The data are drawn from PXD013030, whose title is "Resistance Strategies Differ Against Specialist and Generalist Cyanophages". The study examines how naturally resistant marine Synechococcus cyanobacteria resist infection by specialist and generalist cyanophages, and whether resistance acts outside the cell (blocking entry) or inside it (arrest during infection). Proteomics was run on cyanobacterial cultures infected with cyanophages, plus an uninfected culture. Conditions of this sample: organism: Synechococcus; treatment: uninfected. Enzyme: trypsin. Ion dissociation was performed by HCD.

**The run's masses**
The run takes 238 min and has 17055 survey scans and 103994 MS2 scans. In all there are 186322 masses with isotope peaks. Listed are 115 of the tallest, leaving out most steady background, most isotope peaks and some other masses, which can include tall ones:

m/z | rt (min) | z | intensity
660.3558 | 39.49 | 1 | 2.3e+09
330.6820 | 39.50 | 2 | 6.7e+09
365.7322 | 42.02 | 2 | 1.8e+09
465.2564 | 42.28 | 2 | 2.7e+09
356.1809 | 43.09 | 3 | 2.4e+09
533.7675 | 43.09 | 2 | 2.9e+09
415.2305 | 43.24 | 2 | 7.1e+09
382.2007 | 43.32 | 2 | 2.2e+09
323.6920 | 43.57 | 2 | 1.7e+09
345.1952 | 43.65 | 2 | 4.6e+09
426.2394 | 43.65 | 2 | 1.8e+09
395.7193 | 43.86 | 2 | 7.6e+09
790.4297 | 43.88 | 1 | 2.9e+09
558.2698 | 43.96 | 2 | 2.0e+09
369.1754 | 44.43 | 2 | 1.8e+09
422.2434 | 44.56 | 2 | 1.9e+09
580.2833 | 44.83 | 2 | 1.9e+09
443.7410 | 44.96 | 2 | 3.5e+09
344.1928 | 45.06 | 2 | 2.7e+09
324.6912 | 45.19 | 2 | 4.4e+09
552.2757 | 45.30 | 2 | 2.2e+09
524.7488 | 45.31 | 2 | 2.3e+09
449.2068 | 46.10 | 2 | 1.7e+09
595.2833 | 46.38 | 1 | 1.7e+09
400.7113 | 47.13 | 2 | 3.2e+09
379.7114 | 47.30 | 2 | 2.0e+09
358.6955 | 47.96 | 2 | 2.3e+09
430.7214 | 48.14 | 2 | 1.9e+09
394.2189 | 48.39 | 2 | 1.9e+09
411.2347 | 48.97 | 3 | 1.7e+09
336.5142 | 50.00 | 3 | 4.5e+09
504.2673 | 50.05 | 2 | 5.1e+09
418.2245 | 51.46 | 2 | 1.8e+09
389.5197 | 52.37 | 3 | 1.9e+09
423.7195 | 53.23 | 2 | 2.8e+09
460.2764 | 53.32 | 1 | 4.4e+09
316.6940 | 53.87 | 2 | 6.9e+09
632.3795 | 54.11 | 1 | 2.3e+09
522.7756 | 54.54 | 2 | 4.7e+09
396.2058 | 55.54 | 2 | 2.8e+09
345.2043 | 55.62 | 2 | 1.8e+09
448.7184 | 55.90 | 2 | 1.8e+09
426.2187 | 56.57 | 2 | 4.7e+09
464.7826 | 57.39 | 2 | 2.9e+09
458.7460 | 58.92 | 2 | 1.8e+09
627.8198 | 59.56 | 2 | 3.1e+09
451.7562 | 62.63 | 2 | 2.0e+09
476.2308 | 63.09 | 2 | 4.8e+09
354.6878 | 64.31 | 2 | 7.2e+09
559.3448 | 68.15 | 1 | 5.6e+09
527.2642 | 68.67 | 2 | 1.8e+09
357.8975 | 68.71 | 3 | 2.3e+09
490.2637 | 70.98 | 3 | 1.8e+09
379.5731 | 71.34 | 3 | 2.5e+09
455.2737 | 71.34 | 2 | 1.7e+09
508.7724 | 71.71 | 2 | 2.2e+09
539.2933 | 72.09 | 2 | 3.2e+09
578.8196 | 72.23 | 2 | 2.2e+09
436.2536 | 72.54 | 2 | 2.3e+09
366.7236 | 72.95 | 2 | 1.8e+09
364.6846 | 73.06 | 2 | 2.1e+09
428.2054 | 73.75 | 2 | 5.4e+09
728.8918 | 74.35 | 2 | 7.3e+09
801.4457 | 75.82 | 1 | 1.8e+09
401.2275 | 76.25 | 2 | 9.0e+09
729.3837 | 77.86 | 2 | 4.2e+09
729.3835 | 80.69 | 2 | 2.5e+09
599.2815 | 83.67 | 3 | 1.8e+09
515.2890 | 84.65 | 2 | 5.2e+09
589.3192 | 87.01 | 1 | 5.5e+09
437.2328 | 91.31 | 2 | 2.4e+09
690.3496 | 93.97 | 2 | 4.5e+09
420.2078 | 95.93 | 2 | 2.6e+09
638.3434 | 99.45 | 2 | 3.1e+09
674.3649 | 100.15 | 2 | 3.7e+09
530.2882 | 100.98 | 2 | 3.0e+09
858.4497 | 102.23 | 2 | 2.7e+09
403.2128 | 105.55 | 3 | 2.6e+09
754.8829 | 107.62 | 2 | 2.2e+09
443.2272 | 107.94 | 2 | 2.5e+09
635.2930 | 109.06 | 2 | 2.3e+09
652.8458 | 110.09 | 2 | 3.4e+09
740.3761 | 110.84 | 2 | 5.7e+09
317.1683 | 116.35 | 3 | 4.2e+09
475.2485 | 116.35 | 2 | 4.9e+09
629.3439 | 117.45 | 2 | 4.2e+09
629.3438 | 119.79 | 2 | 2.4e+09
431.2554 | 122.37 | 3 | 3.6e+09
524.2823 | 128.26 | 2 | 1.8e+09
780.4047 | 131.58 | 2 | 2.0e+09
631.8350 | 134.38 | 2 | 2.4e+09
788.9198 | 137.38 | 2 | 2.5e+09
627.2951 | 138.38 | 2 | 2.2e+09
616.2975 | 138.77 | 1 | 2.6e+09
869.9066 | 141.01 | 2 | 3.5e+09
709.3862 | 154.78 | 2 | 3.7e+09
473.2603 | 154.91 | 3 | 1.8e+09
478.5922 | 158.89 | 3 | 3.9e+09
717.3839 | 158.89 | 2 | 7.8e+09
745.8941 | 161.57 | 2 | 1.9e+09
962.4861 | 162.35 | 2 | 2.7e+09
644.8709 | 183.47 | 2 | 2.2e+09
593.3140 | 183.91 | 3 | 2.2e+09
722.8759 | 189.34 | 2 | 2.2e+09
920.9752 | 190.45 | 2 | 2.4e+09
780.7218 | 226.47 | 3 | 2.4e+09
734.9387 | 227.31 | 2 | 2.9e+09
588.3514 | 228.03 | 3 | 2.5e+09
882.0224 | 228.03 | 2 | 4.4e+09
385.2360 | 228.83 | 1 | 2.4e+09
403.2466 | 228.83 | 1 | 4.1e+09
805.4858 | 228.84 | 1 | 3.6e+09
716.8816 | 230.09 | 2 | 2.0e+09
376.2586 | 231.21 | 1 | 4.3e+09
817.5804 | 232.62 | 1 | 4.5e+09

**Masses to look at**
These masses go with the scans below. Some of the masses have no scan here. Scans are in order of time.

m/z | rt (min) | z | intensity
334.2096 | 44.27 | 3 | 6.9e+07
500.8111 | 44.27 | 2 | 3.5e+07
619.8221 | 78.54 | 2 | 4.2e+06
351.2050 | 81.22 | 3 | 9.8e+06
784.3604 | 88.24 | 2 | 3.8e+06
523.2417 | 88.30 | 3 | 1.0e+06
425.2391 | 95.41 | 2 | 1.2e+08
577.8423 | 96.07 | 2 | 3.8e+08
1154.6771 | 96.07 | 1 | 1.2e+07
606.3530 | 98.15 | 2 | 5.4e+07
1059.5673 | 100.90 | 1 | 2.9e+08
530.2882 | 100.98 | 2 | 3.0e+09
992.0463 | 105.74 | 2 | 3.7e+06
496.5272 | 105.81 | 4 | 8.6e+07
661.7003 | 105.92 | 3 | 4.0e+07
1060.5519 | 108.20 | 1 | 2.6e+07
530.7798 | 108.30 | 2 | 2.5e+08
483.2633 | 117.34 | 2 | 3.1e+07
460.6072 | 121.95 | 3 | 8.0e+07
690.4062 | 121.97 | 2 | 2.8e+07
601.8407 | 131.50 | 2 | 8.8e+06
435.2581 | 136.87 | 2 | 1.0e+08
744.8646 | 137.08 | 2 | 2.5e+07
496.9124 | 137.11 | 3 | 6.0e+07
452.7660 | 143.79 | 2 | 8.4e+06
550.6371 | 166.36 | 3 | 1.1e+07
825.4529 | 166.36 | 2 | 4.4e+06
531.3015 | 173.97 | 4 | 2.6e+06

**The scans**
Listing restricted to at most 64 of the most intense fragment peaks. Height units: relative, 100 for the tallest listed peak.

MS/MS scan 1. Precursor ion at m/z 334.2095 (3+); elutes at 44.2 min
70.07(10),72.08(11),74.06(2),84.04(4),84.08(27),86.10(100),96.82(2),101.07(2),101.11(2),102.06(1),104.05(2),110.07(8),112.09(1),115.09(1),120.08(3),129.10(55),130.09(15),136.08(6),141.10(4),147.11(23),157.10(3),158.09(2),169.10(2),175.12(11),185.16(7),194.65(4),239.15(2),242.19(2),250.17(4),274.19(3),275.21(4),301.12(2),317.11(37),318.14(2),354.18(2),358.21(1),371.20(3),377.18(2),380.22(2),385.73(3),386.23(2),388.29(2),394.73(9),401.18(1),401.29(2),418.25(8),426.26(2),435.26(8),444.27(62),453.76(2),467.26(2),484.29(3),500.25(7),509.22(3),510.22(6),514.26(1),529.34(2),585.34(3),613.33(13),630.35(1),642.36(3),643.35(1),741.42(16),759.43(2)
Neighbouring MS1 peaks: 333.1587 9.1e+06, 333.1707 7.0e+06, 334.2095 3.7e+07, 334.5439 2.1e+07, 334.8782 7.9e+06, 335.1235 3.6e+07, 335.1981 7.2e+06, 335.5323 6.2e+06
Matched peaks:
m/z 147.11: y1 +K
m/z 74.06: y1++
m/z 275.21: y2 +K
m/z 388.29: y3 +L
m/z 194.65: y3++
m/z 394.73: y6++ +RDE
m/z 444.27: y7++ +V
m/z 484.29: b4
m/z 613.33: b5 +E
m/z 129.10: y1-H2O
m/z 130.09: y1-NH3
m/z 250.17: y4-H2O++
m/z 385.73: y6-H2O++
m/z 435.26: y7-H2O++
m/z 467.26: b4-NH3
m/z 185.16: a2
m/z 585.34: a5
m/z 242.19: int(LK)
m/z 371.20: int(VRD)
m/z 401.18: int(RDE)
m/z 500.25: int(VRDE)
m/z 514.26: int(RDEL)
m/z 72.08: imm V
m/z 84.04: imm E-H2O
m/z 84.08: imm K-NH3
m/z 86.10: imm L/I
m/z 101.11: imm K
m/z 102.06: imm E
m/z 112.09: imm R-NH3
ID: IVRDELKK
Conf.: 0.99

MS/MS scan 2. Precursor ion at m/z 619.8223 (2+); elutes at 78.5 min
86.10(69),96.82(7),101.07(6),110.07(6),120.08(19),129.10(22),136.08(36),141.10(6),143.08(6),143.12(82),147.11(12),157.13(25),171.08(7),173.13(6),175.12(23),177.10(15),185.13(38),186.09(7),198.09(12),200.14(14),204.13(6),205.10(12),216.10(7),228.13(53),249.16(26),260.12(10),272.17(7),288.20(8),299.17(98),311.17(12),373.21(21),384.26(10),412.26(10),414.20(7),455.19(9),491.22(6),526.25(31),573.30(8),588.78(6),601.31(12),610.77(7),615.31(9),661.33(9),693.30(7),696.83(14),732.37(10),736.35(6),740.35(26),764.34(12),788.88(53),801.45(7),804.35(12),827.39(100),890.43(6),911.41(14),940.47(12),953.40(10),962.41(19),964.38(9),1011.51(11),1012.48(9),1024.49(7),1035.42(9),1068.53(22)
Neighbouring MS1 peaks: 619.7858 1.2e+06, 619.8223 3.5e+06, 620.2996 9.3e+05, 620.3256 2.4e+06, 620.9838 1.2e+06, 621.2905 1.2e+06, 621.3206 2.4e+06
Matched peaks:
m/z 147.11: y1 +K
m/z 373.21: y3 +PE
m/z 615.31: y5 +QN
m/z 827.39: y7 +PD
m/z 414.20: y7++
m/z 940.47: y8 +I
m/z 1011.51: y9 +A
m/z 1068.53: y10 +G
m/z 228.13: b2 +[Carbamidomethyl]-IG
m/z 299.17: b3 +A
m/z 412.26: b4 +I
m/z 129.10: y1-H2O
m/z 526.25: y10-NH3++
m/z 143.12: a1
m/z 200.14: a2
m/z 384.26: a4
m/z 157.13: int(AI-CO)
m/z 185.13: int(AI)
m/z 455.19: int(PDQN)
m/z 86.10: imm L/I
m/z 101.07: imm Q
ID: [Carbamidomethyl]-IGAIPDQNPEK
Conf.: 0.85

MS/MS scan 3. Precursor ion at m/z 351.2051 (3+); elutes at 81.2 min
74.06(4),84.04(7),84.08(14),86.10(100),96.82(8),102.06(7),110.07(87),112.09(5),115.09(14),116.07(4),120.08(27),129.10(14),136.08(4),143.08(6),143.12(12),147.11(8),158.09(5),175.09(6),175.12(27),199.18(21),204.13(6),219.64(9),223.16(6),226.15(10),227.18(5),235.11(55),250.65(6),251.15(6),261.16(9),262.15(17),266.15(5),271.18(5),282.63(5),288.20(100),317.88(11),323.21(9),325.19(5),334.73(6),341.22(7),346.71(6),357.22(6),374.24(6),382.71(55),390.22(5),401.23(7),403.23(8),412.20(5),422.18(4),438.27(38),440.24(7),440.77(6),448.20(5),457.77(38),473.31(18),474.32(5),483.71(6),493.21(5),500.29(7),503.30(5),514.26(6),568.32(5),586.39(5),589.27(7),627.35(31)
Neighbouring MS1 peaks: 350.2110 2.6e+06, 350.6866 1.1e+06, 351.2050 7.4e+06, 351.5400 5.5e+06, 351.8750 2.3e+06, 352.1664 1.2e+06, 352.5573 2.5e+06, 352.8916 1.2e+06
Matched peaks:
m/z 175.12: y1 +R
m/z 288.20: y2 +I
m/z 403.23: y3 +D
m/z 401.23: y6++ +RLE
m/z 457.77: y7++ +L
m/z 251.15: b2 +HL
m/z 204.13: b3++ +R
m/z 325.19: b5++ +LE
m/z 382.71: b6++ +D
m/z 158.09: y1-NH3
m/z 271.18: y2-NH3
m/z 514.26: y4-H2O
m/z 627.35: y5-H2O
m/z 390.22: b3-NH3
m/z 503.30: b4-NH3
m/z 223.16: a2
m/z 84.04: imm E-H2O
m/z 86.10: imm L/I
m/z 102.06: imm E
m/z 110.07: imm H
m/z 112.09: imm R-NH3
ID: HLRLEDIR
Conf.: 0.99

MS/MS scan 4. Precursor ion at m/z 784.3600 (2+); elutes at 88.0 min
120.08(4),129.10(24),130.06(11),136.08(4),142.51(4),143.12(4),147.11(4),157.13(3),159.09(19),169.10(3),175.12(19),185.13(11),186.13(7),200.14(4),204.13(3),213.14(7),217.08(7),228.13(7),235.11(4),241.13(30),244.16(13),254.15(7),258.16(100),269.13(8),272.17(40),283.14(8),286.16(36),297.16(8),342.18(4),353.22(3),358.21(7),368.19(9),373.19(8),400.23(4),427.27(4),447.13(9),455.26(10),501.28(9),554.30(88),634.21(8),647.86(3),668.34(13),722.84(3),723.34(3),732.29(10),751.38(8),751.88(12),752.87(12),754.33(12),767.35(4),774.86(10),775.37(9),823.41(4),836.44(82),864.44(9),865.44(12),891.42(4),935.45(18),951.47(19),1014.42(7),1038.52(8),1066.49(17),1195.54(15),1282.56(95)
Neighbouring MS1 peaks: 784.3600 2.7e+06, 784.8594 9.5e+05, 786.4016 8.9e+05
Matched peaks:
m/z 175.12: y1 +R
m/z 272.17: y2 +P
m/z 400.23: y3 +Q
m/z 554.30: y5 +PG
m/z 668.34: y6 +N
m/z 836.44: y8 +PA
m/z 951.47: y9 +D
m/z 1066.49: y10 +D
m/z 1195.54: y11 +E
m/z 1282.56: y12 +S
m/z 286.16: b2 +WV
m/z 373.19: b3 +S
m/z 732.29: b6 +EDD
m/z 1014.42: b9 +PAN
m/z 258.16: a2
m/z 169.10: int(PA)
m/z 217.08: int(SE)
m/z 283.14: int(PAN)
m/z 447.13: int(SEDD)
m/z 159.09: imm W
ID: WVSEDDPANPGQPR
Conf.: 0.99

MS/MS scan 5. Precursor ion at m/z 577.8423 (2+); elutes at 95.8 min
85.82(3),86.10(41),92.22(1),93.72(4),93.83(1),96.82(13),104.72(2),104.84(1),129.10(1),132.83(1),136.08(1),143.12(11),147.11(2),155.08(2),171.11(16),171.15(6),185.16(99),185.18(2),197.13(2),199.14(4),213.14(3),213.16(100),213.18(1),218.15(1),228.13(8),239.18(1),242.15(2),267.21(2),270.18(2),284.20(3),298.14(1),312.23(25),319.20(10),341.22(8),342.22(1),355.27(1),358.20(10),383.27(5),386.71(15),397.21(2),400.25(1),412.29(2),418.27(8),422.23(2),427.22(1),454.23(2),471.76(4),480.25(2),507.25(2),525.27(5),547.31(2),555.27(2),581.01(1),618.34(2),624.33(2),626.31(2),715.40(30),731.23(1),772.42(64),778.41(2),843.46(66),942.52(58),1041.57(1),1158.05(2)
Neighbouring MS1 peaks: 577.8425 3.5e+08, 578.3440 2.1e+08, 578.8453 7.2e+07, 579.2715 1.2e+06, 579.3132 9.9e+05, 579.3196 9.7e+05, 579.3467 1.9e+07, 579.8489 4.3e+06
Matched peaks:
m/z 147.11: y1 +K
m/z 218.15: y2 +A
m/z 319.20: y3 +T
m/z 418.27: y4 +V
m/z 547.31: y5 +E
m/z 715.40: y7 +PA
m/z 358.20: y7++
m/z 772.42: y8 +G
m/z 386.71: y8++
m/z 843.46: y9 +A
m/z 422.23: y9++
m/z 942.52: y10 +V
m/z 471.76: y10++
m/z 213.16: b2 +LV
m/z 312.23: b3 +V
m/z 383.27: b4 +A
m/z 129.10: y1-H2O
m/z 400.25: y4-H2O
m/z 185.16: a2
m/z 355.27: a4
m/z 143.12: int(VA-CO)
m/z 155.08: int(GP)
m/z 171.11: int(VA)
m/z 171.15: int(VV-CO)
m/z 199.14: int(VV)
m/z 228.13: int(VAG)
m/z 270.18: int(VVA)
m/z 298.14: int(PAE)
m/z 86.10: imm L/I
ID: LVVAGPAEVTAK
Conf.: 0.99

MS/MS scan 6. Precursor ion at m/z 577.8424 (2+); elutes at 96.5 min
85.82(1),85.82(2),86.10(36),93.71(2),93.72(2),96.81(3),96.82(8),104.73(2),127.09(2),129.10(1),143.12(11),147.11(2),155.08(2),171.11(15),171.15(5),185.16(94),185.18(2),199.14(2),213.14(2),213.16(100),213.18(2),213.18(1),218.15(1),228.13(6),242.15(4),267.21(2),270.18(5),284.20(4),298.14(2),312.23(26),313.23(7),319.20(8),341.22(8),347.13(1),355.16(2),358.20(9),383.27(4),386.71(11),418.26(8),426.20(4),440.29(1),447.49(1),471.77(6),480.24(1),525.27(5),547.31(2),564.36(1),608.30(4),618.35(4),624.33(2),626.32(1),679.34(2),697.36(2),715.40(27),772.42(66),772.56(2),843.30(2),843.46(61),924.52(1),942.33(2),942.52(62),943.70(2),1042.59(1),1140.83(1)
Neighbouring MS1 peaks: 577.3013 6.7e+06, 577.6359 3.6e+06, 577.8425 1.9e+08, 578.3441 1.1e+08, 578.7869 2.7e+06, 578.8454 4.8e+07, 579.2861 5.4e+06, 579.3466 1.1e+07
Same precursor as scan 5. Shared peaks include that scan's y5, y7, y7++, y8, y8++, y9, y10 and y10++.
Matched peaks:
m/z 147.11: y1 +K
m/z 218.15: y2 +A
m/z 319.20: y3 +T
m/z 418.26: y4 +V
m/z 547.31: y5 +E
m/z 618.35: y6 +A
m/z 715.40: y7 +P
m/z 358.20: y7++
m/z 772.42: y8 +G
m/z 386.71: y8++
m/z 843.46: y9 +A
m/z 942.52: y10 +V
m/z 471.77: y10++
m/z 213.16: b2 +LV
m/z 312.23: b3 +V
m/z 383.27: b4 +A
m/z 440.29: b5 +G
m/z 129.10: y1-H2O
m/z 924.52: y10-H2O
m/z 185.16: a2
m/z 127.09: int(GP-CO)
m/z 143.12: int(VA-CO)
m/z 155.08: int(GP)
m/z 171.11: int(VA)
m/z 171.15: int(VV-CO)
m/z 199.14: int(VV)
m/z 228.13: int(VAG)
m/z 270.18: int(VVA)
m/z 298.14: int(PAE)
m/z 355.16: int(GPAE)
m/z 86.10: imm L/I
ID: LVVAGPAEVTAK
Conf.: 0.99

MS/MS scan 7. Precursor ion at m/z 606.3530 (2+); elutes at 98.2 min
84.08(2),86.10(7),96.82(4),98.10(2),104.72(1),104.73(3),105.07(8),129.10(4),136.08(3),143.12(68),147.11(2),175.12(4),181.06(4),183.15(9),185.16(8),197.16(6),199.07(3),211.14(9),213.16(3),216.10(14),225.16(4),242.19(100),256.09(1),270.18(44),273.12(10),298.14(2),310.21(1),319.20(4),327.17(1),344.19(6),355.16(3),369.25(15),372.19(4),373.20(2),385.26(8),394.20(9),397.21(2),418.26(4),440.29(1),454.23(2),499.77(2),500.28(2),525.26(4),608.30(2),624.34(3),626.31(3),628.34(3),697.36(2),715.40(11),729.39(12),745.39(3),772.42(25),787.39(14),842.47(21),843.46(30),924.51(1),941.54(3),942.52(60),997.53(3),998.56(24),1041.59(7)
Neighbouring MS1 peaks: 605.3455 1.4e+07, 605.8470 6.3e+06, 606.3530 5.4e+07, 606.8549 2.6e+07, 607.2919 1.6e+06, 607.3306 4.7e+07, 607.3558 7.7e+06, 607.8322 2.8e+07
Against scan 6, this peptide measures about 57.02 Da heavier. The peaks in common include that scan's y1, y3, y4, y7, y8, y9 and y10. Shifted by that mass: that scan's b2 to 270.18, b3 to 369.25, b4 to 440.29.
Matched peaks:
m/z 147.11: y1 +K
m/z 319.20: y3 +TA
m/z 418.26: y4 +V
m/z 715.40: y7 +PAE
m/z 772.42: y8 +G
m/z 843.46: y9 +A
m/z 942.52: y10 +V
m/z 1041.59: y11 +V
m/z 270.18: b2 +[Carbamidomethyl]-LV
m/z 369.25: b3 +V
m/z 440.29: b4 +A
m/z 129.10: y1-H2O
m/z 924.51: y10-H2O
m/z 143.12: a1
m/z 242.19: a2
m/z 298.14: int(PAE)
m/z 355.16: int(GPAE)
m/z 397.21: int(PAEV)
m/z 84.08: imm K-NH3
m/z 86.10: imm L/I
ID: [Carbamidomethyl]-LVVAGPAEVTAK
Conf.: 0.80

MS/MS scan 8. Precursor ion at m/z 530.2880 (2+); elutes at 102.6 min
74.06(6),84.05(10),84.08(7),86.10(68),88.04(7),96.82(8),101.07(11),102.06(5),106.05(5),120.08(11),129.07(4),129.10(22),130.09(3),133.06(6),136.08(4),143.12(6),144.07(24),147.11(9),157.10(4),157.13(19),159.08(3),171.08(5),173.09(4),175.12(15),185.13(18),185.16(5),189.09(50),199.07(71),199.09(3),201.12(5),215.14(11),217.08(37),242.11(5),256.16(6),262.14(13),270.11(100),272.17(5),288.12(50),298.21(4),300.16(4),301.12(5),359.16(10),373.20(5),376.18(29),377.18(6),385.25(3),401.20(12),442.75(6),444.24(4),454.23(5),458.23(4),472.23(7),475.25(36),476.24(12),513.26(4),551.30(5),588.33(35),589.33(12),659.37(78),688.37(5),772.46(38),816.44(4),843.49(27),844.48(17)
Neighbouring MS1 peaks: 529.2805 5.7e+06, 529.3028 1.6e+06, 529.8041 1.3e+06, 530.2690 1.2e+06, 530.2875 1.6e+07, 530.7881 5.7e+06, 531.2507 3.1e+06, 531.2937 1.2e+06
Matched peaks:
m/z 147.11: y1 +K
m/z 262.14: y2 +D
m/z 376.18: y3 +N
m/z 475.25: y4 +V
m/z 588.33: y5 +I
m/z 659.37: y6 +A
m/z 772.46: y7 +L
m/z 843.49: y8 +A
m/z 217.08: b2 +DT
m/z 288.12: b3 +A
m/z 401.20: b4 +L
m/z 472.23: b5 +A
m/z 129.10: y1-H2O
m/z 130.09: y1-NH3
m/z 359.16: y3-NH3
m/z 458.23: y4-NH3
m/z 199.07: b2-H2O
m/z 270.11: b3-H2O
m/z 454.23: b5-H2O
m/z 88.04: a1
m/z 189.09: a2
m/z 444.24: a5
m/z 157.13: int(AL-CO)
m/z 173.09: int(TA)
m/z 185.13: int(AL)
m/z 256.16: int(ALA)
m/z 298.21: int(LAI)
m/z 74.06: imm T
m/z 84.08: imm K-NH3
m/z 86.10: imm L/I
ID: DTALAIVNDK
Conf.: 0.99

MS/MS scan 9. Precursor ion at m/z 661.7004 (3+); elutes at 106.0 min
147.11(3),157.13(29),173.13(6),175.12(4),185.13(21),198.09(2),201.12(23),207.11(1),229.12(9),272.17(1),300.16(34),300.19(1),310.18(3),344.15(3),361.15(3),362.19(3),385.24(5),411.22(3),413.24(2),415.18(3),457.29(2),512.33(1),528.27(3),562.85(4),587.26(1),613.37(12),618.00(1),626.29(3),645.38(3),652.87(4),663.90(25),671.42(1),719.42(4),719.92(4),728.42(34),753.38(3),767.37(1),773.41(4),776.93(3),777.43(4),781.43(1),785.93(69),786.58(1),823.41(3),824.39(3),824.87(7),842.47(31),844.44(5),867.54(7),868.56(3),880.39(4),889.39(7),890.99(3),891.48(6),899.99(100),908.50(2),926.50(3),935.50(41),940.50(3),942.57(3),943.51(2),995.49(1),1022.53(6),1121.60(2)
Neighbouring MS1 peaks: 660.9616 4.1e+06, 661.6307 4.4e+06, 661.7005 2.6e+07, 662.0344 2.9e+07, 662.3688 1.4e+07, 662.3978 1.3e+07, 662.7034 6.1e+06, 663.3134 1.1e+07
Matched peaks:
m/z 175.12: y1 +R
m/z 272.17: y2 +P
m/z 457.29: y4 +GK
m/z 671.42: y6 +TL
m/z 867.54: y8 +PV
m/z 512.33: y9++ +R
m/z 562.85: y10++ +T
m/z 613.37: y11++ +T
m/z 663.90: y12++ +T
m/z 728.42: y13++ +E
m/z 785.93: y14++ +D
m/z 842.47: y15++ +L
m/z 899.99: y16++ +D
m/z 935.50: y17++ +A
m/z 185.13: b2 +LA
m/z 300.16: b3 +D
m/z 413.24: b4 +L
m/z 528.27: b5 +D
m/z 719.42: y13-H2O++
m/z 776.93: y14-H2O++
m/z 777.43: y14-NH3++
m/z 890.99: y16-H2O++
m/z 891.48: y16-NH3++
m/z 926.50: y17-H2O++
m/z 157.13: a2
m/z 385.24: a4
m/z 173.13: int(VT-CO)
m/z 201.12: int(VT)
m/z 229.12: int(DL)
m/z 344.15: int(DLD)
m/z 415.18: int(ADLD)
m/z 719.92: y13-H2O++ isotope
ID: LADLDETTTRPVTLGKPR
Conf.: 0.99

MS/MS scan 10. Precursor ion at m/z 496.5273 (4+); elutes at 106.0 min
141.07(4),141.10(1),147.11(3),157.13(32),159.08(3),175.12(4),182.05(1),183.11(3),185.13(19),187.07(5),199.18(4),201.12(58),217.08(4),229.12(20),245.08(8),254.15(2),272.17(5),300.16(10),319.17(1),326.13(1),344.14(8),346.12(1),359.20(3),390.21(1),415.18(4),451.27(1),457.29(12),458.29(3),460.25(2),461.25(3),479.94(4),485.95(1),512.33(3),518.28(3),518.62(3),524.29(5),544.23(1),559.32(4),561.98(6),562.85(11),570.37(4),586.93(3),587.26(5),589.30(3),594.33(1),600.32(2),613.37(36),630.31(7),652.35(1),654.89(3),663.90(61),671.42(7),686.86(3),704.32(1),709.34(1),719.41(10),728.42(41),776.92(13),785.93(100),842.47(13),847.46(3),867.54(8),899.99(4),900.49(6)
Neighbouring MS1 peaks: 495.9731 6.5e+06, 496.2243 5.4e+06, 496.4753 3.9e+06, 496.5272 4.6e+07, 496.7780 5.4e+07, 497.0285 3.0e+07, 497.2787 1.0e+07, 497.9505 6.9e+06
Same neutral mass as scan 9, at another charge and at about the same time. Shared peaks include that scan's y9++, y10++, y11++, y12++, y13++, y14++, y15++ and y16++.
Matched peaks:
m/z 175.12: y1 +R
m/z 272.17: y2 +P
m/z 457.29: y4 +GK
m/z 570.37: y5 +L
m/z 671.42: y6 +T
m/z 867.54: y8 +PV
m/z 512.33: y9++ +R
m/z 562.85: y10++ +T
m/z 613.37: y11++ +T
m/z 663.90: y12++ +T
m/z 728.42: y13++ +E
m/z 485.95: y13+++
m/z 785.93: y14++ +D
m/z 524.29: y14+++
m/z 842.47: y15++ +L
m/z 561.98: y15+++
m/z 899.99: y16++ +D
m/z 600.32: y16+++
m/z 185.13: b2 +LA
m/z 300.16: b3 +D
m/z 654.89: y12-H2O++
m/z 719.41: y13-H2O++
m/z 776.92: y14-H2O++
m/z 847.46: b16-H2O++
m/z 157.13: a2
m/z 159.08: int(AD-CO)
m/z 183.11: int(VT-H2O)
m/z 187.07: int(AD)
m/z 201.12: int(VT)
m/z 217.08: int(DE-CO)
m/z 229.12: int(DL)
m/z 245.08: int(DE)
m/z 344.14: int(DLD)
m/z 346.12: int(DET)
m/z 359.20: int(TTR)
m/z 415.18: int(ADLD)
m/z 460.25: int(TTTR)
m/z 900.49: y16++ isotope
ID: LADLDETTTRPVTLGKPR
Conf.: 0.99

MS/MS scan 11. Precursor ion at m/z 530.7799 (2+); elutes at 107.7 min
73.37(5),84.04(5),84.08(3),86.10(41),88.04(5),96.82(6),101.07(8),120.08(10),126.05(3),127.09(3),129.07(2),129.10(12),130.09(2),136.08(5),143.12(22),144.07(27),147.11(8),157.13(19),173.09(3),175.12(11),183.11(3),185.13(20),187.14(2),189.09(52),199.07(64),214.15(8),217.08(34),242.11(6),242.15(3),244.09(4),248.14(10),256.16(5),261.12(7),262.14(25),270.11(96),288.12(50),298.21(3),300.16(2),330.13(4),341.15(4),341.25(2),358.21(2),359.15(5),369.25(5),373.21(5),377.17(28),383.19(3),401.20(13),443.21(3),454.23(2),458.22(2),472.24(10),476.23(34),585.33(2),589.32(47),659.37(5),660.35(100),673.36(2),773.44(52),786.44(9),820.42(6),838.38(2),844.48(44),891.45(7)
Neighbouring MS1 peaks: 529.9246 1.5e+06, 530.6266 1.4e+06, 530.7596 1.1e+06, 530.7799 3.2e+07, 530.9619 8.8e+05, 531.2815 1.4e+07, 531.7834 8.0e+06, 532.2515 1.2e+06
Compared with scan 8, this peptide measures about 0.98 Da heavier. Shared peaks include scan 8's b2, b3, b4, b5, y1 and y2. Moved by the same mass: that scan's y3 to 377.17, y4 to 476.23, y5 to 589.32, y6 to 660.35, y7 to 773.44.
Matched peaks:
m/z 147.11: y1 +K
m/z 262.14: y2 +D
m/z 377.17: y3 +N[Deamidated]
m/z 476.23: y4 +V
m/z 589.32: y5 +I
m/z 660.35: y6 +A
m/z 773.44: y7 +L
m/z 844.48: y8 +A
m/z 217.08: b2 +DT
m/z 288.12: b3 +A
m/z 401.20: b4 +L
m/z 472.24: b5 +A
m/z 585.33: b6 +I
m/z 129.10: y1-H2O
m/z 130.09: y1-NH3
m/z 359.15: y3-H2O
m/z 458.22: y4-H2O
m/z 199.07: b2-H2O
m/z 270.11: b3-H2O
m/z 383.19: b4-H2O
m/z 454.23: b5-H2O
m/z 88.04: a1
m/z 189.09: a2
m/z 373.21: a4
m/z 157.13: int(AL-CO)
m/z 173.09: int(TA)
m/z 185.13: int(AL)
m/z 256.16: int(ALA)
m/z 298.21: int(LAI)
m/z 330.13: int(VN[Deamidated]D)
m/z 369.25: int(ALAI)
m/z 443.21: int(IVN[Deamidated]D)
m/z 84.08: imm K-NH3
m/z 86.10: imm L/I
ID: DTALAIVN[Deamidated]DK
Conf.: 0.99

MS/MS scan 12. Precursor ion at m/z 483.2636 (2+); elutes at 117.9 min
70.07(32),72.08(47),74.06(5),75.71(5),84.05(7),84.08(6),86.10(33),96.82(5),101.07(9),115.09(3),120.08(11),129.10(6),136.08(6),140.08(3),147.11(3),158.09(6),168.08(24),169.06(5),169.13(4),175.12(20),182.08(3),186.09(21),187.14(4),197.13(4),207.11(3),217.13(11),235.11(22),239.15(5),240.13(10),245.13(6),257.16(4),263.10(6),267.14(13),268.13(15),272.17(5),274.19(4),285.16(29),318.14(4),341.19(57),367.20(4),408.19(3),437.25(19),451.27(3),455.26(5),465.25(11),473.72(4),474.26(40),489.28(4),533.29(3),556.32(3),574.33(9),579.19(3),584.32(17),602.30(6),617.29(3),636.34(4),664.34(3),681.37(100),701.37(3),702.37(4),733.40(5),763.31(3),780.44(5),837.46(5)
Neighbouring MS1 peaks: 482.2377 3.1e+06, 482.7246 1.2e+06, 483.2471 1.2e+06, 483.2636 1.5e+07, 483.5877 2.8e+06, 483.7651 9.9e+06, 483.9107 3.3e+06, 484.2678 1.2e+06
Matched peaks:
m/z 175.12: y1 +R
m/z 274.19: y2 +V
m/z 437.25: y3 +Y
m/z 584.32: y4 +F
m/z 681.37: y5 +P
m/z 341.19: y5++
m/z 780.44: y6 +V
m/z 837.46: y7 +G
m/z 186.09: b2 +QG
m/z 285.16: b3 +V
m/z 664.34: y5-NH3
m/z 168.08: b2-H2O
m/z 169.06: b2-NH3
m/z 267.14: b3-H2O
m/z 268.13: b3-NH3
m/z 101.07: a1
m/z 158.09: a2
m/z 257.16: a3
m/z 474.26: p-H2O++
m/z 169.13: int(VP-CO)
m/z 197.13: int(VP)
m/z 217.13: int(PF-CO)
m/z 245.13: int(PF)
m/z 408.19: int(PFY)
m/z 70.07: imm P
m/z 72.08: imm V
m/z 84.05: imm Q-NH3
m/z 120.08: imm F
m/z 136.08: imm Y
ID: QGVPFYVR
Conf.: 0.99

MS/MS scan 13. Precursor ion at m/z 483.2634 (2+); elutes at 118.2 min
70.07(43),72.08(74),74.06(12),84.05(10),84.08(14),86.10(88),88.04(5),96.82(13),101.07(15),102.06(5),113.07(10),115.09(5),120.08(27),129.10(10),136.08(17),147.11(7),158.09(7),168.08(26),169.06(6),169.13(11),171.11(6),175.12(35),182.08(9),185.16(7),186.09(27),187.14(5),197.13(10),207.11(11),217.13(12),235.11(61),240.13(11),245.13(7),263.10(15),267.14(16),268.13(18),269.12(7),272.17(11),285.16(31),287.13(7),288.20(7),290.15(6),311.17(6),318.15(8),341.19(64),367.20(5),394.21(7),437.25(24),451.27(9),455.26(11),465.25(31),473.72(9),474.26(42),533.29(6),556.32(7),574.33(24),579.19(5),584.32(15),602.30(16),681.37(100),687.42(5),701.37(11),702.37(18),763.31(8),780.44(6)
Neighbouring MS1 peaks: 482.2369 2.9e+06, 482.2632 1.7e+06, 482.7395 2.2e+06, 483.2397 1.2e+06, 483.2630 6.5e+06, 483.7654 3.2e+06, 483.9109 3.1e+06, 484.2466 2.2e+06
The same precursor as scan 12 and at about the same time. The peaks in common include scan 12's b2, b3, y1, y3, y4, y5, y5++ and y6.
Matched peaks:
m/z 175.12: y1 +R
m/z 437.25: y3 +YV
m/z 584.32: y4 +F
m/z 681.37: y5 +P
m/z 341.19: y5++
m/z 780.44: y6 +V
m/z 186.09: b2 +QG
m/z 285.16: b3 +V
m/z 168.08: b2-H2O
m/z 169.06: b2-NH3
m/z 267.14: b3-H2O
m/z 268.13: b3-NH3
m/z 101.07: a1
m/z 158.09: a2
m/z 474.26: p-H2O++
m/z 169.13: int(VP-CO)
m/z 197.13: int(VP)
m/z 217.13: int(PF-CO)
m/z 245.13: int(PF)
m/z 70.07: imm P
m/z 72.08: imm V
m/z 84.05: imm Q-NH3
m/z 120.08: imm F
m/z 136.08: imm Y
ID: QGVPFYVR
Conf.: 0.99

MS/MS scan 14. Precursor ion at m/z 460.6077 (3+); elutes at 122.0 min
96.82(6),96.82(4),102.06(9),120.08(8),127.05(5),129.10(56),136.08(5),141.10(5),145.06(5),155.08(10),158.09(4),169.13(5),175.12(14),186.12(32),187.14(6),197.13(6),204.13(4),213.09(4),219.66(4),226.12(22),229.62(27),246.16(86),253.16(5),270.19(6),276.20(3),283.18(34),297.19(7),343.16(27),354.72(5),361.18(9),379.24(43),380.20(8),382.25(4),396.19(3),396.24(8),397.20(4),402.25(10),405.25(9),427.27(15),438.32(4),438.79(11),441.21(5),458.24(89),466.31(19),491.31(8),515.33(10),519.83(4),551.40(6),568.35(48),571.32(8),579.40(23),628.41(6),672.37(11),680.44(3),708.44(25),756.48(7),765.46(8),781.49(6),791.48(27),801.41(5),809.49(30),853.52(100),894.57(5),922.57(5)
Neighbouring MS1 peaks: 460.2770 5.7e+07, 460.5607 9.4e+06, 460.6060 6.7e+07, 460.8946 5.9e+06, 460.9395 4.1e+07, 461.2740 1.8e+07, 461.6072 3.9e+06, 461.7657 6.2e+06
Matched peaks:
m/z 175.12: y1 +R
m/z 246.16: y2 +A
m/z 361.18: y3 +D
m/z 458.24: y4 +P
m/z 229.62: y4++
m/z 571.32: y5 +L
m/z 672.37: y6 +T
m/z 801.41: y7 +E
m/z 270.19: b2 +IR
m/z 466.31: b4 +PV
m/z 579.40: b5 +L
m/z 708.44: b6 +E
m/z 354.72: b6++
m/z 809.49: b7 +T
m/z 405.25: b7++
m/z 922.57: b8 +L
m/z 158.09: y1-NH3
m/z 441.21: y4-NH3
m/z 253.16: b2-NH3
m/z 791.48: b7-H2O
m/z 396.24: b7-H2O++
m/z 438.32: a4
m/z 551.40: a5
m/z 680.44: a6
m/z 781.49: a7
m/z 894.57: a8
m/z 169.13: int(PV-CO)
m/z 197.13: int(PV)
m/z 213.09: int(PD)
m/z 102.06: imm E
ID: IRPVLETLPDAR
Conf.: 0.90

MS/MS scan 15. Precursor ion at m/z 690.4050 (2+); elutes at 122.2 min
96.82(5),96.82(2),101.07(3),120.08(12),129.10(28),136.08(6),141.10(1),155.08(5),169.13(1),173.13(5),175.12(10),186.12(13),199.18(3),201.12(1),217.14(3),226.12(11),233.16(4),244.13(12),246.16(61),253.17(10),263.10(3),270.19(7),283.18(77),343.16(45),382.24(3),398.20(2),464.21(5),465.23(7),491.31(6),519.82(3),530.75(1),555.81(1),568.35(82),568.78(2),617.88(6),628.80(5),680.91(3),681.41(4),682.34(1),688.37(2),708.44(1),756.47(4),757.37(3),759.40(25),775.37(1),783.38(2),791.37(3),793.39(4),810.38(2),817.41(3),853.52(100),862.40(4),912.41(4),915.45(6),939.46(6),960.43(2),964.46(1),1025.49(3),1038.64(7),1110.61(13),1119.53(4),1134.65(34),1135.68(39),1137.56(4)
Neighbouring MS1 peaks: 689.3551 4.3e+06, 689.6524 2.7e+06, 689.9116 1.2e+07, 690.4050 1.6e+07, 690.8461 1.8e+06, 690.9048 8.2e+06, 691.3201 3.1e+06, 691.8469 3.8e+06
Same neutral mass as scan 14, at another charge and at about the same time. The peaks in common include scan 14's b2, b6, y1 and y2.
Matched peaks:
m/z 175.12: y1 +R
m/z 246.16: y2 +A
m/z 1110.61: y10
m/z 555.81: y10++
m/z 270.19: b2 +IR
m/z 708.44: b6
m/z 1134.65: b10
m/z 253.17: b2-NH3
ID: IRPVLETLPDAR
Conf.: 0.90

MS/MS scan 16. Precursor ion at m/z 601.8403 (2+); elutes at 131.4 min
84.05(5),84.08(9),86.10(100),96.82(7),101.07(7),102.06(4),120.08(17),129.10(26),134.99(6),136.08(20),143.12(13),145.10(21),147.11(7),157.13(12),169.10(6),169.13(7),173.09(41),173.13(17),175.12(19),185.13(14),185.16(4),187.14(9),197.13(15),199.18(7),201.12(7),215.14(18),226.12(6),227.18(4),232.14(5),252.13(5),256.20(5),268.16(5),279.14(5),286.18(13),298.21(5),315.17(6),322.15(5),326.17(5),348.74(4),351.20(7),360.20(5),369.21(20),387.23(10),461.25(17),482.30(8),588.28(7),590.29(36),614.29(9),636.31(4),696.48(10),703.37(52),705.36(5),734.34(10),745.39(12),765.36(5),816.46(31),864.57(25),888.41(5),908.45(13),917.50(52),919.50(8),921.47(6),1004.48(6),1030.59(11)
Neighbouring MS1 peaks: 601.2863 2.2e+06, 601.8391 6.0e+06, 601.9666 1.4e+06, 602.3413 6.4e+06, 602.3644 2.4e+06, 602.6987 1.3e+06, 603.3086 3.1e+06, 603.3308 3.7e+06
Matched peaks:
m/z 175.12: y1 +R
m/z 232.14: y2 +G
m/z 360.20: y3 +Q
m/z 461.25: y4 +T
m/z 590.29: y5 +E
m/z 703.37: y6 +L
m/z 816.46: y7 +L
m/z 917.50: y8 +T
m/z 1030.59: y9 +I
m/z 173.09: b2 +TA
m/z 286.18: b3 +I
m/z 387.23: b4 +T
m/z 268.16: b3-H2O
m/z 369.21: b4-H2O
m/z 482.30: b5-H2O
m/z 145.10: a2
m/z 157.13: int(AI-CO)
m/z 185.13: int(AI)
m/z 187.14: int(IT-CO)
m/z 197.13: int(IT-H2O)
m/z 199.18: int(LL-CO)
m/z 215.14: int(IT)
m/z 227.18: int(LL)
m/z 84.05: imm E-H2O
m/z 86.10: imm L/I
m/z 101.07: imm Q
m/z 102.06: imm E
ID: TAITLLETQGR
Conf.: 0.99

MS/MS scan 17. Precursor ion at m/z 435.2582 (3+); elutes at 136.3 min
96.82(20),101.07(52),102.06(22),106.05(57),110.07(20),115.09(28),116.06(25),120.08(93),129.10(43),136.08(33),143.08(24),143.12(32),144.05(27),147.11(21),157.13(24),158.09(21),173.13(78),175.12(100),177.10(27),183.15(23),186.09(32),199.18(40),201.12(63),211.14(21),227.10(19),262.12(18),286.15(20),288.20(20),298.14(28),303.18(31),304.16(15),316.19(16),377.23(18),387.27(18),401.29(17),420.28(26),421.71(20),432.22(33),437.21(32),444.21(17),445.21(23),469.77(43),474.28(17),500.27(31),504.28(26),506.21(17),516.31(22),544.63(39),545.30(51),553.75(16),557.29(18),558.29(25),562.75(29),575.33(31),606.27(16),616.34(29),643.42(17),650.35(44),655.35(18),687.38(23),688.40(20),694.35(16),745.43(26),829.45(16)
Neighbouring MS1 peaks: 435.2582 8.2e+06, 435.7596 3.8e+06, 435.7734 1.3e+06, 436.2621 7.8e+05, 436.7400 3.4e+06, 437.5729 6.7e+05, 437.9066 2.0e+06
Matched peaks:
m/z 175.12: y1 +R
m/z 288.20: y2 +I
m/z 186.09: b2 +AN
m/z 545.30: b5 +VFL
m/z 158.09: a2
m/z 102.06: imm E
m/z 120.08: imm F
ID: ANVFLKRGEIR picked at isotope +1
Conf.: 0.35

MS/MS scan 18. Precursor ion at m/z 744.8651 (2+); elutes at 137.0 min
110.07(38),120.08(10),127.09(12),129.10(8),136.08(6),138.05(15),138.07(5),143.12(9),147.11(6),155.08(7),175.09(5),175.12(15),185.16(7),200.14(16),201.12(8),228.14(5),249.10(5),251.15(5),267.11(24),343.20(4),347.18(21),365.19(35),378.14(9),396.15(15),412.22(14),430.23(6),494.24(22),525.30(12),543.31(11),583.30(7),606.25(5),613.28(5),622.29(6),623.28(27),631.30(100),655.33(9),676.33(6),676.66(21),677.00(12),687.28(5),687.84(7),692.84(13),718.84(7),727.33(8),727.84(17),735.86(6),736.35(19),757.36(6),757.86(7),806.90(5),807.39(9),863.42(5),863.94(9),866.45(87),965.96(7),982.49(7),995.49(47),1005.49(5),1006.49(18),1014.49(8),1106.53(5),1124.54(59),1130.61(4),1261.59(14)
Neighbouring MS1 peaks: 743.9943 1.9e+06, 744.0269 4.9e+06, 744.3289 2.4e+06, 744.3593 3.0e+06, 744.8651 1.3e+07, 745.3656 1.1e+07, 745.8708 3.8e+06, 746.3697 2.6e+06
Matched peaks:
m/z 175.12: y1 +R
m/z 583.30: y4 +FNF
m/z 866.45: y7 +PSV
m/z 995.49: y8 +E
m/z 1124.54: y9 +E
m/z 1261.59: y10 +H
m/z 631.30: y10++
m/z 687.84: y11++ +L
m/z 228.14: b2 +NL
m/z 365.19: b3 +H
m/z 494.24: b4 +E
m/z 623.28: b5 +E
m/z 1106.53: y9-H2O
m/z 622.29: y10-H2O++
m/z 347.18: b3-H2O
m/z 606.25: b5-NH3
m/z 200.14: a2
m/z 735.86: p-H2O++
m/z 736.35: p-NH3++
m/z 249.10: int(HE-H2O)
m/z 251.15: int(LH)
m/z 267.11: int(HE)
m/z 378.14: int(HEE-H2O)
m/z 396.15: int(HEE)
m/z 110.07: imm H
m/z 120.08: imm F
ID: NLHEEPSVFNFR
Conf.: 0.99

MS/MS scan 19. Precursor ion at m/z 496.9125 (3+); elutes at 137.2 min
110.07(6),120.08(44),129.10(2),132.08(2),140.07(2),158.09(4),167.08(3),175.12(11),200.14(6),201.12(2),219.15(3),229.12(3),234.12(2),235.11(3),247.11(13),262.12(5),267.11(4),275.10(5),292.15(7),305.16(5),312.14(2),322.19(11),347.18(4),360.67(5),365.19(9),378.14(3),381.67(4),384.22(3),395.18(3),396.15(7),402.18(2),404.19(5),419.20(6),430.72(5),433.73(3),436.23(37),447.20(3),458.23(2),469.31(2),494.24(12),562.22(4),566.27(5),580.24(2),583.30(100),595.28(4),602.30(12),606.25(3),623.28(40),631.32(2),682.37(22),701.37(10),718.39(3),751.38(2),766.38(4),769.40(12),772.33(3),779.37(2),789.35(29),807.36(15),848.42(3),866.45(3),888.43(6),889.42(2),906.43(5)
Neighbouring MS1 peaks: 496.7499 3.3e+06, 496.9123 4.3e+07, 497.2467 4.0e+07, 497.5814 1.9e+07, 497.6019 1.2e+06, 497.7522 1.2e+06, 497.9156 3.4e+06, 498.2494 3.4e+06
Same neutral mass as scan 18, in a different charge state and at about the same time. Recurring here: that scan's b3, b4, b5, y1, y4 and y7.
Matched peaks:
m/z 175.12: y1 +R
m/z 322.19: y2 +F
m/z 436.23: y3 +N
m/z 583.30: y4 +F
m/z 292.15: y4++
m/z 682.37: y5 +V
m/z 769.40: y6 +S
m/z 866.45: y7 +P
m/z 433.73: y7++
m/z 365.19: b3 +NLH
m/z 494.24: b4 +E
m/z 623.28: b5 +E
m/z 312.14: b5++
m/z 360.67: b6++ +P
m/z 807.36: b7 +S
m/z 404.19: b7++
m/z 906.43: b8 +V
m/z 158.09: y1-NH3
m/z 305.16: y2-NH3
m/z 419.20: y3-NH3
m/z 566.27: y4-NH3
m/z 751.38: y6-H2O
m/z 347.18: b3-H2O
m/z 606.25: b5-NH3
m/z 789.35: b7-H2O
m/z 395.18: b7-H2O++
m/z 888.43: b8-H2O
m/z 200.14: a2
m/z 595.28: a5
m/z 234.12: int(FN-CO)
m/z 262.12: int(FN)
m/z 267.11: int(HE)
m/z 378.14: int(HEE-H2O)
m/z 396.15: int(HEE)
m/z 110.07: imm H
m/z 120.08: imm F
ID: NLHEEPSVFNFR
Conf.: 0.99

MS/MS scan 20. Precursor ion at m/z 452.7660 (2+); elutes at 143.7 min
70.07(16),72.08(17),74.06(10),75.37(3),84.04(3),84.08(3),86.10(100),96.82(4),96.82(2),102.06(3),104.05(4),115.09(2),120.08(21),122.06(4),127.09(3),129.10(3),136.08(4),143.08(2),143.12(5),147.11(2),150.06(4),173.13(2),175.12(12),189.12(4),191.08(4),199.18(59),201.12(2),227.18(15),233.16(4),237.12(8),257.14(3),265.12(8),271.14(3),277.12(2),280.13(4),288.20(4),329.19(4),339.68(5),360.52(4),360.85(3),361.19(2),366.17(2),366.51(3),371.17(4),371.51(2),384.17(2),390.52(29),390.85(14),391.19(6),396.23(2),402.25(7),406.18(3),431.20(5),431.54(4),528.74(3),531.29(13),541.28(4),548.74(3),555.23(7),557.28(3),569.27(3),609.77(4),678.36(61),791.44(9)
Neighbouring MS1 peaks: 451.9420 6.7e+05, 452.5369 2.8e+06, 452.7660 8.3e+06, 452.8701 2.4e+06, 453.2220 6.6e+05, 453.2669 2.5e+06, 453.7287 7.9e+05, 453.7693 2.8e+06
Matched peaks:
m/z 175.12: y1 +R
m/z 288.20: y2 +L
m/z 402.25: y3 +N
m/z 531.29: y4 +E
m/z 678.36: y5 +F
m/z 339.68: y5++
m/z 791.44: y6 +L
m/z 396.23: y6++
m/z 227.18: b2 +LL
m/z 199.18: a2
m/z 277.12: int(FE)
m/z 84.04: imm E-H2O
m/z 86.10: imm L/I
m/z 102.06: imm E
m/z 120.08: imm F
ID: LLFENLR
Conf.: 0.99

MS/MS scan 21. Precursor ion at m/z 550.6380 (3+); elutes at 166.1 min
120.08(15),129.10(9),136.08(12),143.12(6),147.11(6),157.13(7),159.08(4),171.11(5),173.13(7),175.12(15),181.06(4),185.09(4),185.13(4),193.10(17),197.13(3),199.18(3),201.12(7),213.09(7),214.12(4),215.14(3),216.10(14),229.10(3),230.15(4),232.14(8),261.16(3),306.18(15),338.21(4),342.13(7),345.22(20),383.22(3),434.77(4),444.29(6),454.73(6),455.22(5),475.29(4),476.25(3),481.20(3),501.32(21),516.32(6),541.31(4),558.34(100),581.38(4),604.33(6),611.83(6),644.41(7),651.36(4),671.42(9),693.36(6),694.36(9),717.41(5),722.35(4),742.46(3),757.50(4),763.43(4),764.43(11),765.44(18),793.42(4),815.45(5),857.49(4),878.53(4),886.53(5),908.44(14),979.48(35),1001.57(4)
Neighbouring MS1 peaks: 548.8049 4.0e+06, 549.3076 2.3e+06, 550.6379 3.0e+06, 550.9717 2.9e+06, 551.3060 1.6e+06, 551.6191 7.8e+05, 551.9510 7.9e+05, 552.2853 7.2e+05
Matched peaks:
m/z 175.12: y1 +R
m/z 232.14: y2 +G
m/z 345.22: y3 +I
m/z 444.29: y4 +V
m/z 501.32: y5 +G
m/z 558.34: y6 +G
m/z 671.42: y7 +L
m/z 857.49: y9 +DA
m/z 611.83: y12++ +HEV
m/z 216.10: b2 +SQ
m/z 694.36: b6
m/z 793.42: b7 +V
m/z 908.44: b8 +D
m/z 454.73: b8++
m/z 979.48: b9 +A
m/z 541.31: y6-NH3
m/z 143.12: int(LG-CO)
m/z 157.13: int(AL-CO)
m/z 171.11: int(LG)
m/z 185.13: int(AL)
m/z 214.12: int(GGV)
ID: SQLVHEVDALGGVIGR
Conf.: 0.99

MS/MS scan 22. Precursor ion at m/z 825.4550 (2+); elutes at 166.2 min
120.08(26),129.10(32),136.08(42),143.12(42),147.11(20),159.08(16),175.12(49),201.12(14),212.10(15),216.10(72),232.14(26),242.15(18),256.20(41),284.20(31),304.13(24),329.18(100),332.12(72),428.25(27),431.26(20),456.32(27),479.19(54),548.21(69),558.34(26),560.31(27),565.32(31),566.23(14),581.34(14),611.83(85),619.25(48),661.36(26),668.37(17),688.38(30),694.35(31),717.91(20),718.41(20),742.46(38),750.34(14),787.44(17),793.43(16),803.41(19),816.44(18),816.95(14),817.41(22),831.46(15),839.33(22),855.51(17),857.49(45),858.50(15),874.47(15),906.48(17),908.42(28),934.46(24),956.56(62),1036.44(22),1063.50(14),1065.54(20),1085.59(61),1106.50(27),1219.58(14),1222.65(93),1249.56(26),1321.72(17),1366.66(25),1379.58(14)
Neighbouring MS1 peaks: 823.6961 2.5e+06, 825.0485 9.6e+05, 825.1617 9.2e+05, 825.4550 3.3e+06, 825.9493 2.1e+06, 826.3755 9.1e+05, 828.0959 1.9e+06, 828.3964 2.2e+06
The same neutral mass as scan 21, at another charge and at about the same time. The peaks in common include that scan's b2, b6, y1, y2, y6, y9 and y12++.
Matched peaks:
m/z 175.12: y1 +R
m/z 232.14: y2 +G
m/z 558.34: y6
m/z 742.46: y8 +AL
m/z 857.49: y9 +D
m/z 956.56: y10 +V
m/z 1085.59: y11 +E
m/z 1222.65: y12 +H
m/z 611.83: y12++
m/z 1321.72: y13 +V
m/z 661.36: y13++
m/z 717.91: y14++ +L
m/z 216.10: b2 +SQ
m/z 329.18: b3 +L
m/z 428.25: b4 +V
m/z 694.35: b6 +HE
m/z 242.15: int(QL)
m/z 718.41: y14++ isotope
ID: SQLVHEVDALGGVIGR
Conf.: 0.99

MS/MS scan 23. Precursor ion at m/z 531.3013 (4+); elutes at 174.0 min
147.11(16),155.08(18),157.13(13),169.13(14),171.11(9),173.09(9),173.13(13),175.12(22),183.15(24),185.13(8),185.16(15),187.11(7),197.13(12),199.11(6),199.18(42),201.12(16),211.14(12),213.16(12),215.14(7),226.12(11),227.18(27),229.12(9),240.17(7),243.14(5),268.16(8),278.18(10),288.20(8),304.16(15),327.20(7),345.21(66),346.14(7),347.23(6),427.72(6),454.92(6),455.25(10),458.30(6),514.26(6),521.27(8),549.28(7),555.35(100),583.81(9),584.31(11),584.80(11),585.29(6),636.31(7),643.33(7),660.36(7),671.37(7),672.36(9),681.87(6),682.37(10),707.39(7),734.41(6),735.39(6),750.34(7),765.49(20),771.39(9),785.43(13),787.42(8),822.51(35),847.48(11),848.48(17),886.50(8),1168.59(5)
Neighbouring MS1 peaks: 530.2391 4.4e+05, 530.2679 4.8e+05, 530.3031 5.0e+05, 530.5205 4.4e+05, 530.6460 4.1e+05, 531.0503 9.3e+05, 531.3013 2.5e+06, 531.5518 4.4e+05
Matched peaks:
m/z 147.11: y1 +K
m/z 345.21: y3 +PT
m/z 458.30: y4 +L
m/z 555.35: y5 +P
m/z 278.18: y5++
m/z 765.49: y7 +PI
m/z 822.51: y8 +G
m/z 227.18: b2 +II
m/z 643.33: b6
m/z 771.39: b7 +Q
m/z 327.20: y3-H2O
m/z 1168.59: b12-H2O
m/z 199.18: a2
m/z 155.08: int(GP)
m/z 157.13: int(AI-CO)
m/z 171.11: int(IG)
m/z 173.09: int(TA)
m/z 183.15: int(PI-CO)
m/z 185.13: int(AI)
m/z 199.11: int(PT)
m/z 211.14: int(PI)
m/z 215.14: int(IE-CO)
m/z 243.14: int(IE)
m/z 268.16: int(IGP)
ID: IIETADQTAATAIGPIPLPTK picked at isotope +1
Conf.: 0.90

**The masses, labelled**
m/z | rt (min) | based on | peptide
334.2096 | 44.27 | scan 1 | IVRDELKK
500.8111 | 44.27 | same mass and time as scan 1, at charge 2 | IVRDELKK
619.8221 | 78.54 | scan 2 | [Carbamidomethyl]-IGAIPDQNPEK
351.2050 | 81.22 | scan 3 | HLRLEDIR
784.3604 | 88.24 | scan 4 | WVSEDDPANPGQPR
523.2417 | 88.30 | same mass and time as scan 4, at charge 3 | WVSEDDPANPGQPR
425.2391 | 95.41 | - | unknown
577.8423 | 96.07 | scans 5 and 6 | LVVAGPAEVTAK
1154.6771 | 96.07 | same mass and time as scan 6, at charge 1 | LVVAGPAEVTAK
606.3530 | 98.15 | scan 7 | [Carbamidomethyl]-LVVAGPAEVTAK (uncertain)
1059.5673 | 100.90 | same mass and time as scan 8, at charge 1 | DTALAIVNDK
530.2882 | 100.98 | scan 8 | DTALAIVNDK
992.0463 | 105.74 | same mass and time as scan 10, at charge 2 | LADLDETTTRPVTLGKPR
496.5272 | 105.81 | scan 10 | LADLDETTTRPVTLGKPR
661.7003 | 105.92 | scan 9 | LADLDETTTRPVTLGKPR
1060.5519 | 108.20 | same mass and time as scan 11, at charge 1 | DTALAIVN[Deamidated]DK
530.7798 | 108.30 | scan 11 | DTALAIVN[Deamidated]DK
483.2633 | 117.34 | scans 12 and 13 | QGVPFYVR
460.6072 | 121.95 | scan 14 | IRPVLETLPDAR
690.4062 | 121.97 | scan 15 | IRPVLETLPDAR
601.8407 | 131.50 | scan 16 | TAITLLETQGR
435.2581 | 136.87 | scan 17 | ANVFLKRGEIR picked at isotope +1 (only a guess)
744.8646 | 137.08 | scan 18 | NLHEEPSVFNFR
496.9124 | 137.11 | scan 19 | NLHEEPSVFNFR
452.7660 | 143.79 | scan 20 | LLFENLR
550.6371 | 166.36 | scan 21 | SQLVHEVDALGGVIGR
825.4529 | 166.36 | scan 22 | SQLVHEVDALGGVIGR
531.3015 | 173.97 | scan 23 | IIETADQTAATAIGPIPLPTK picked at isotope +1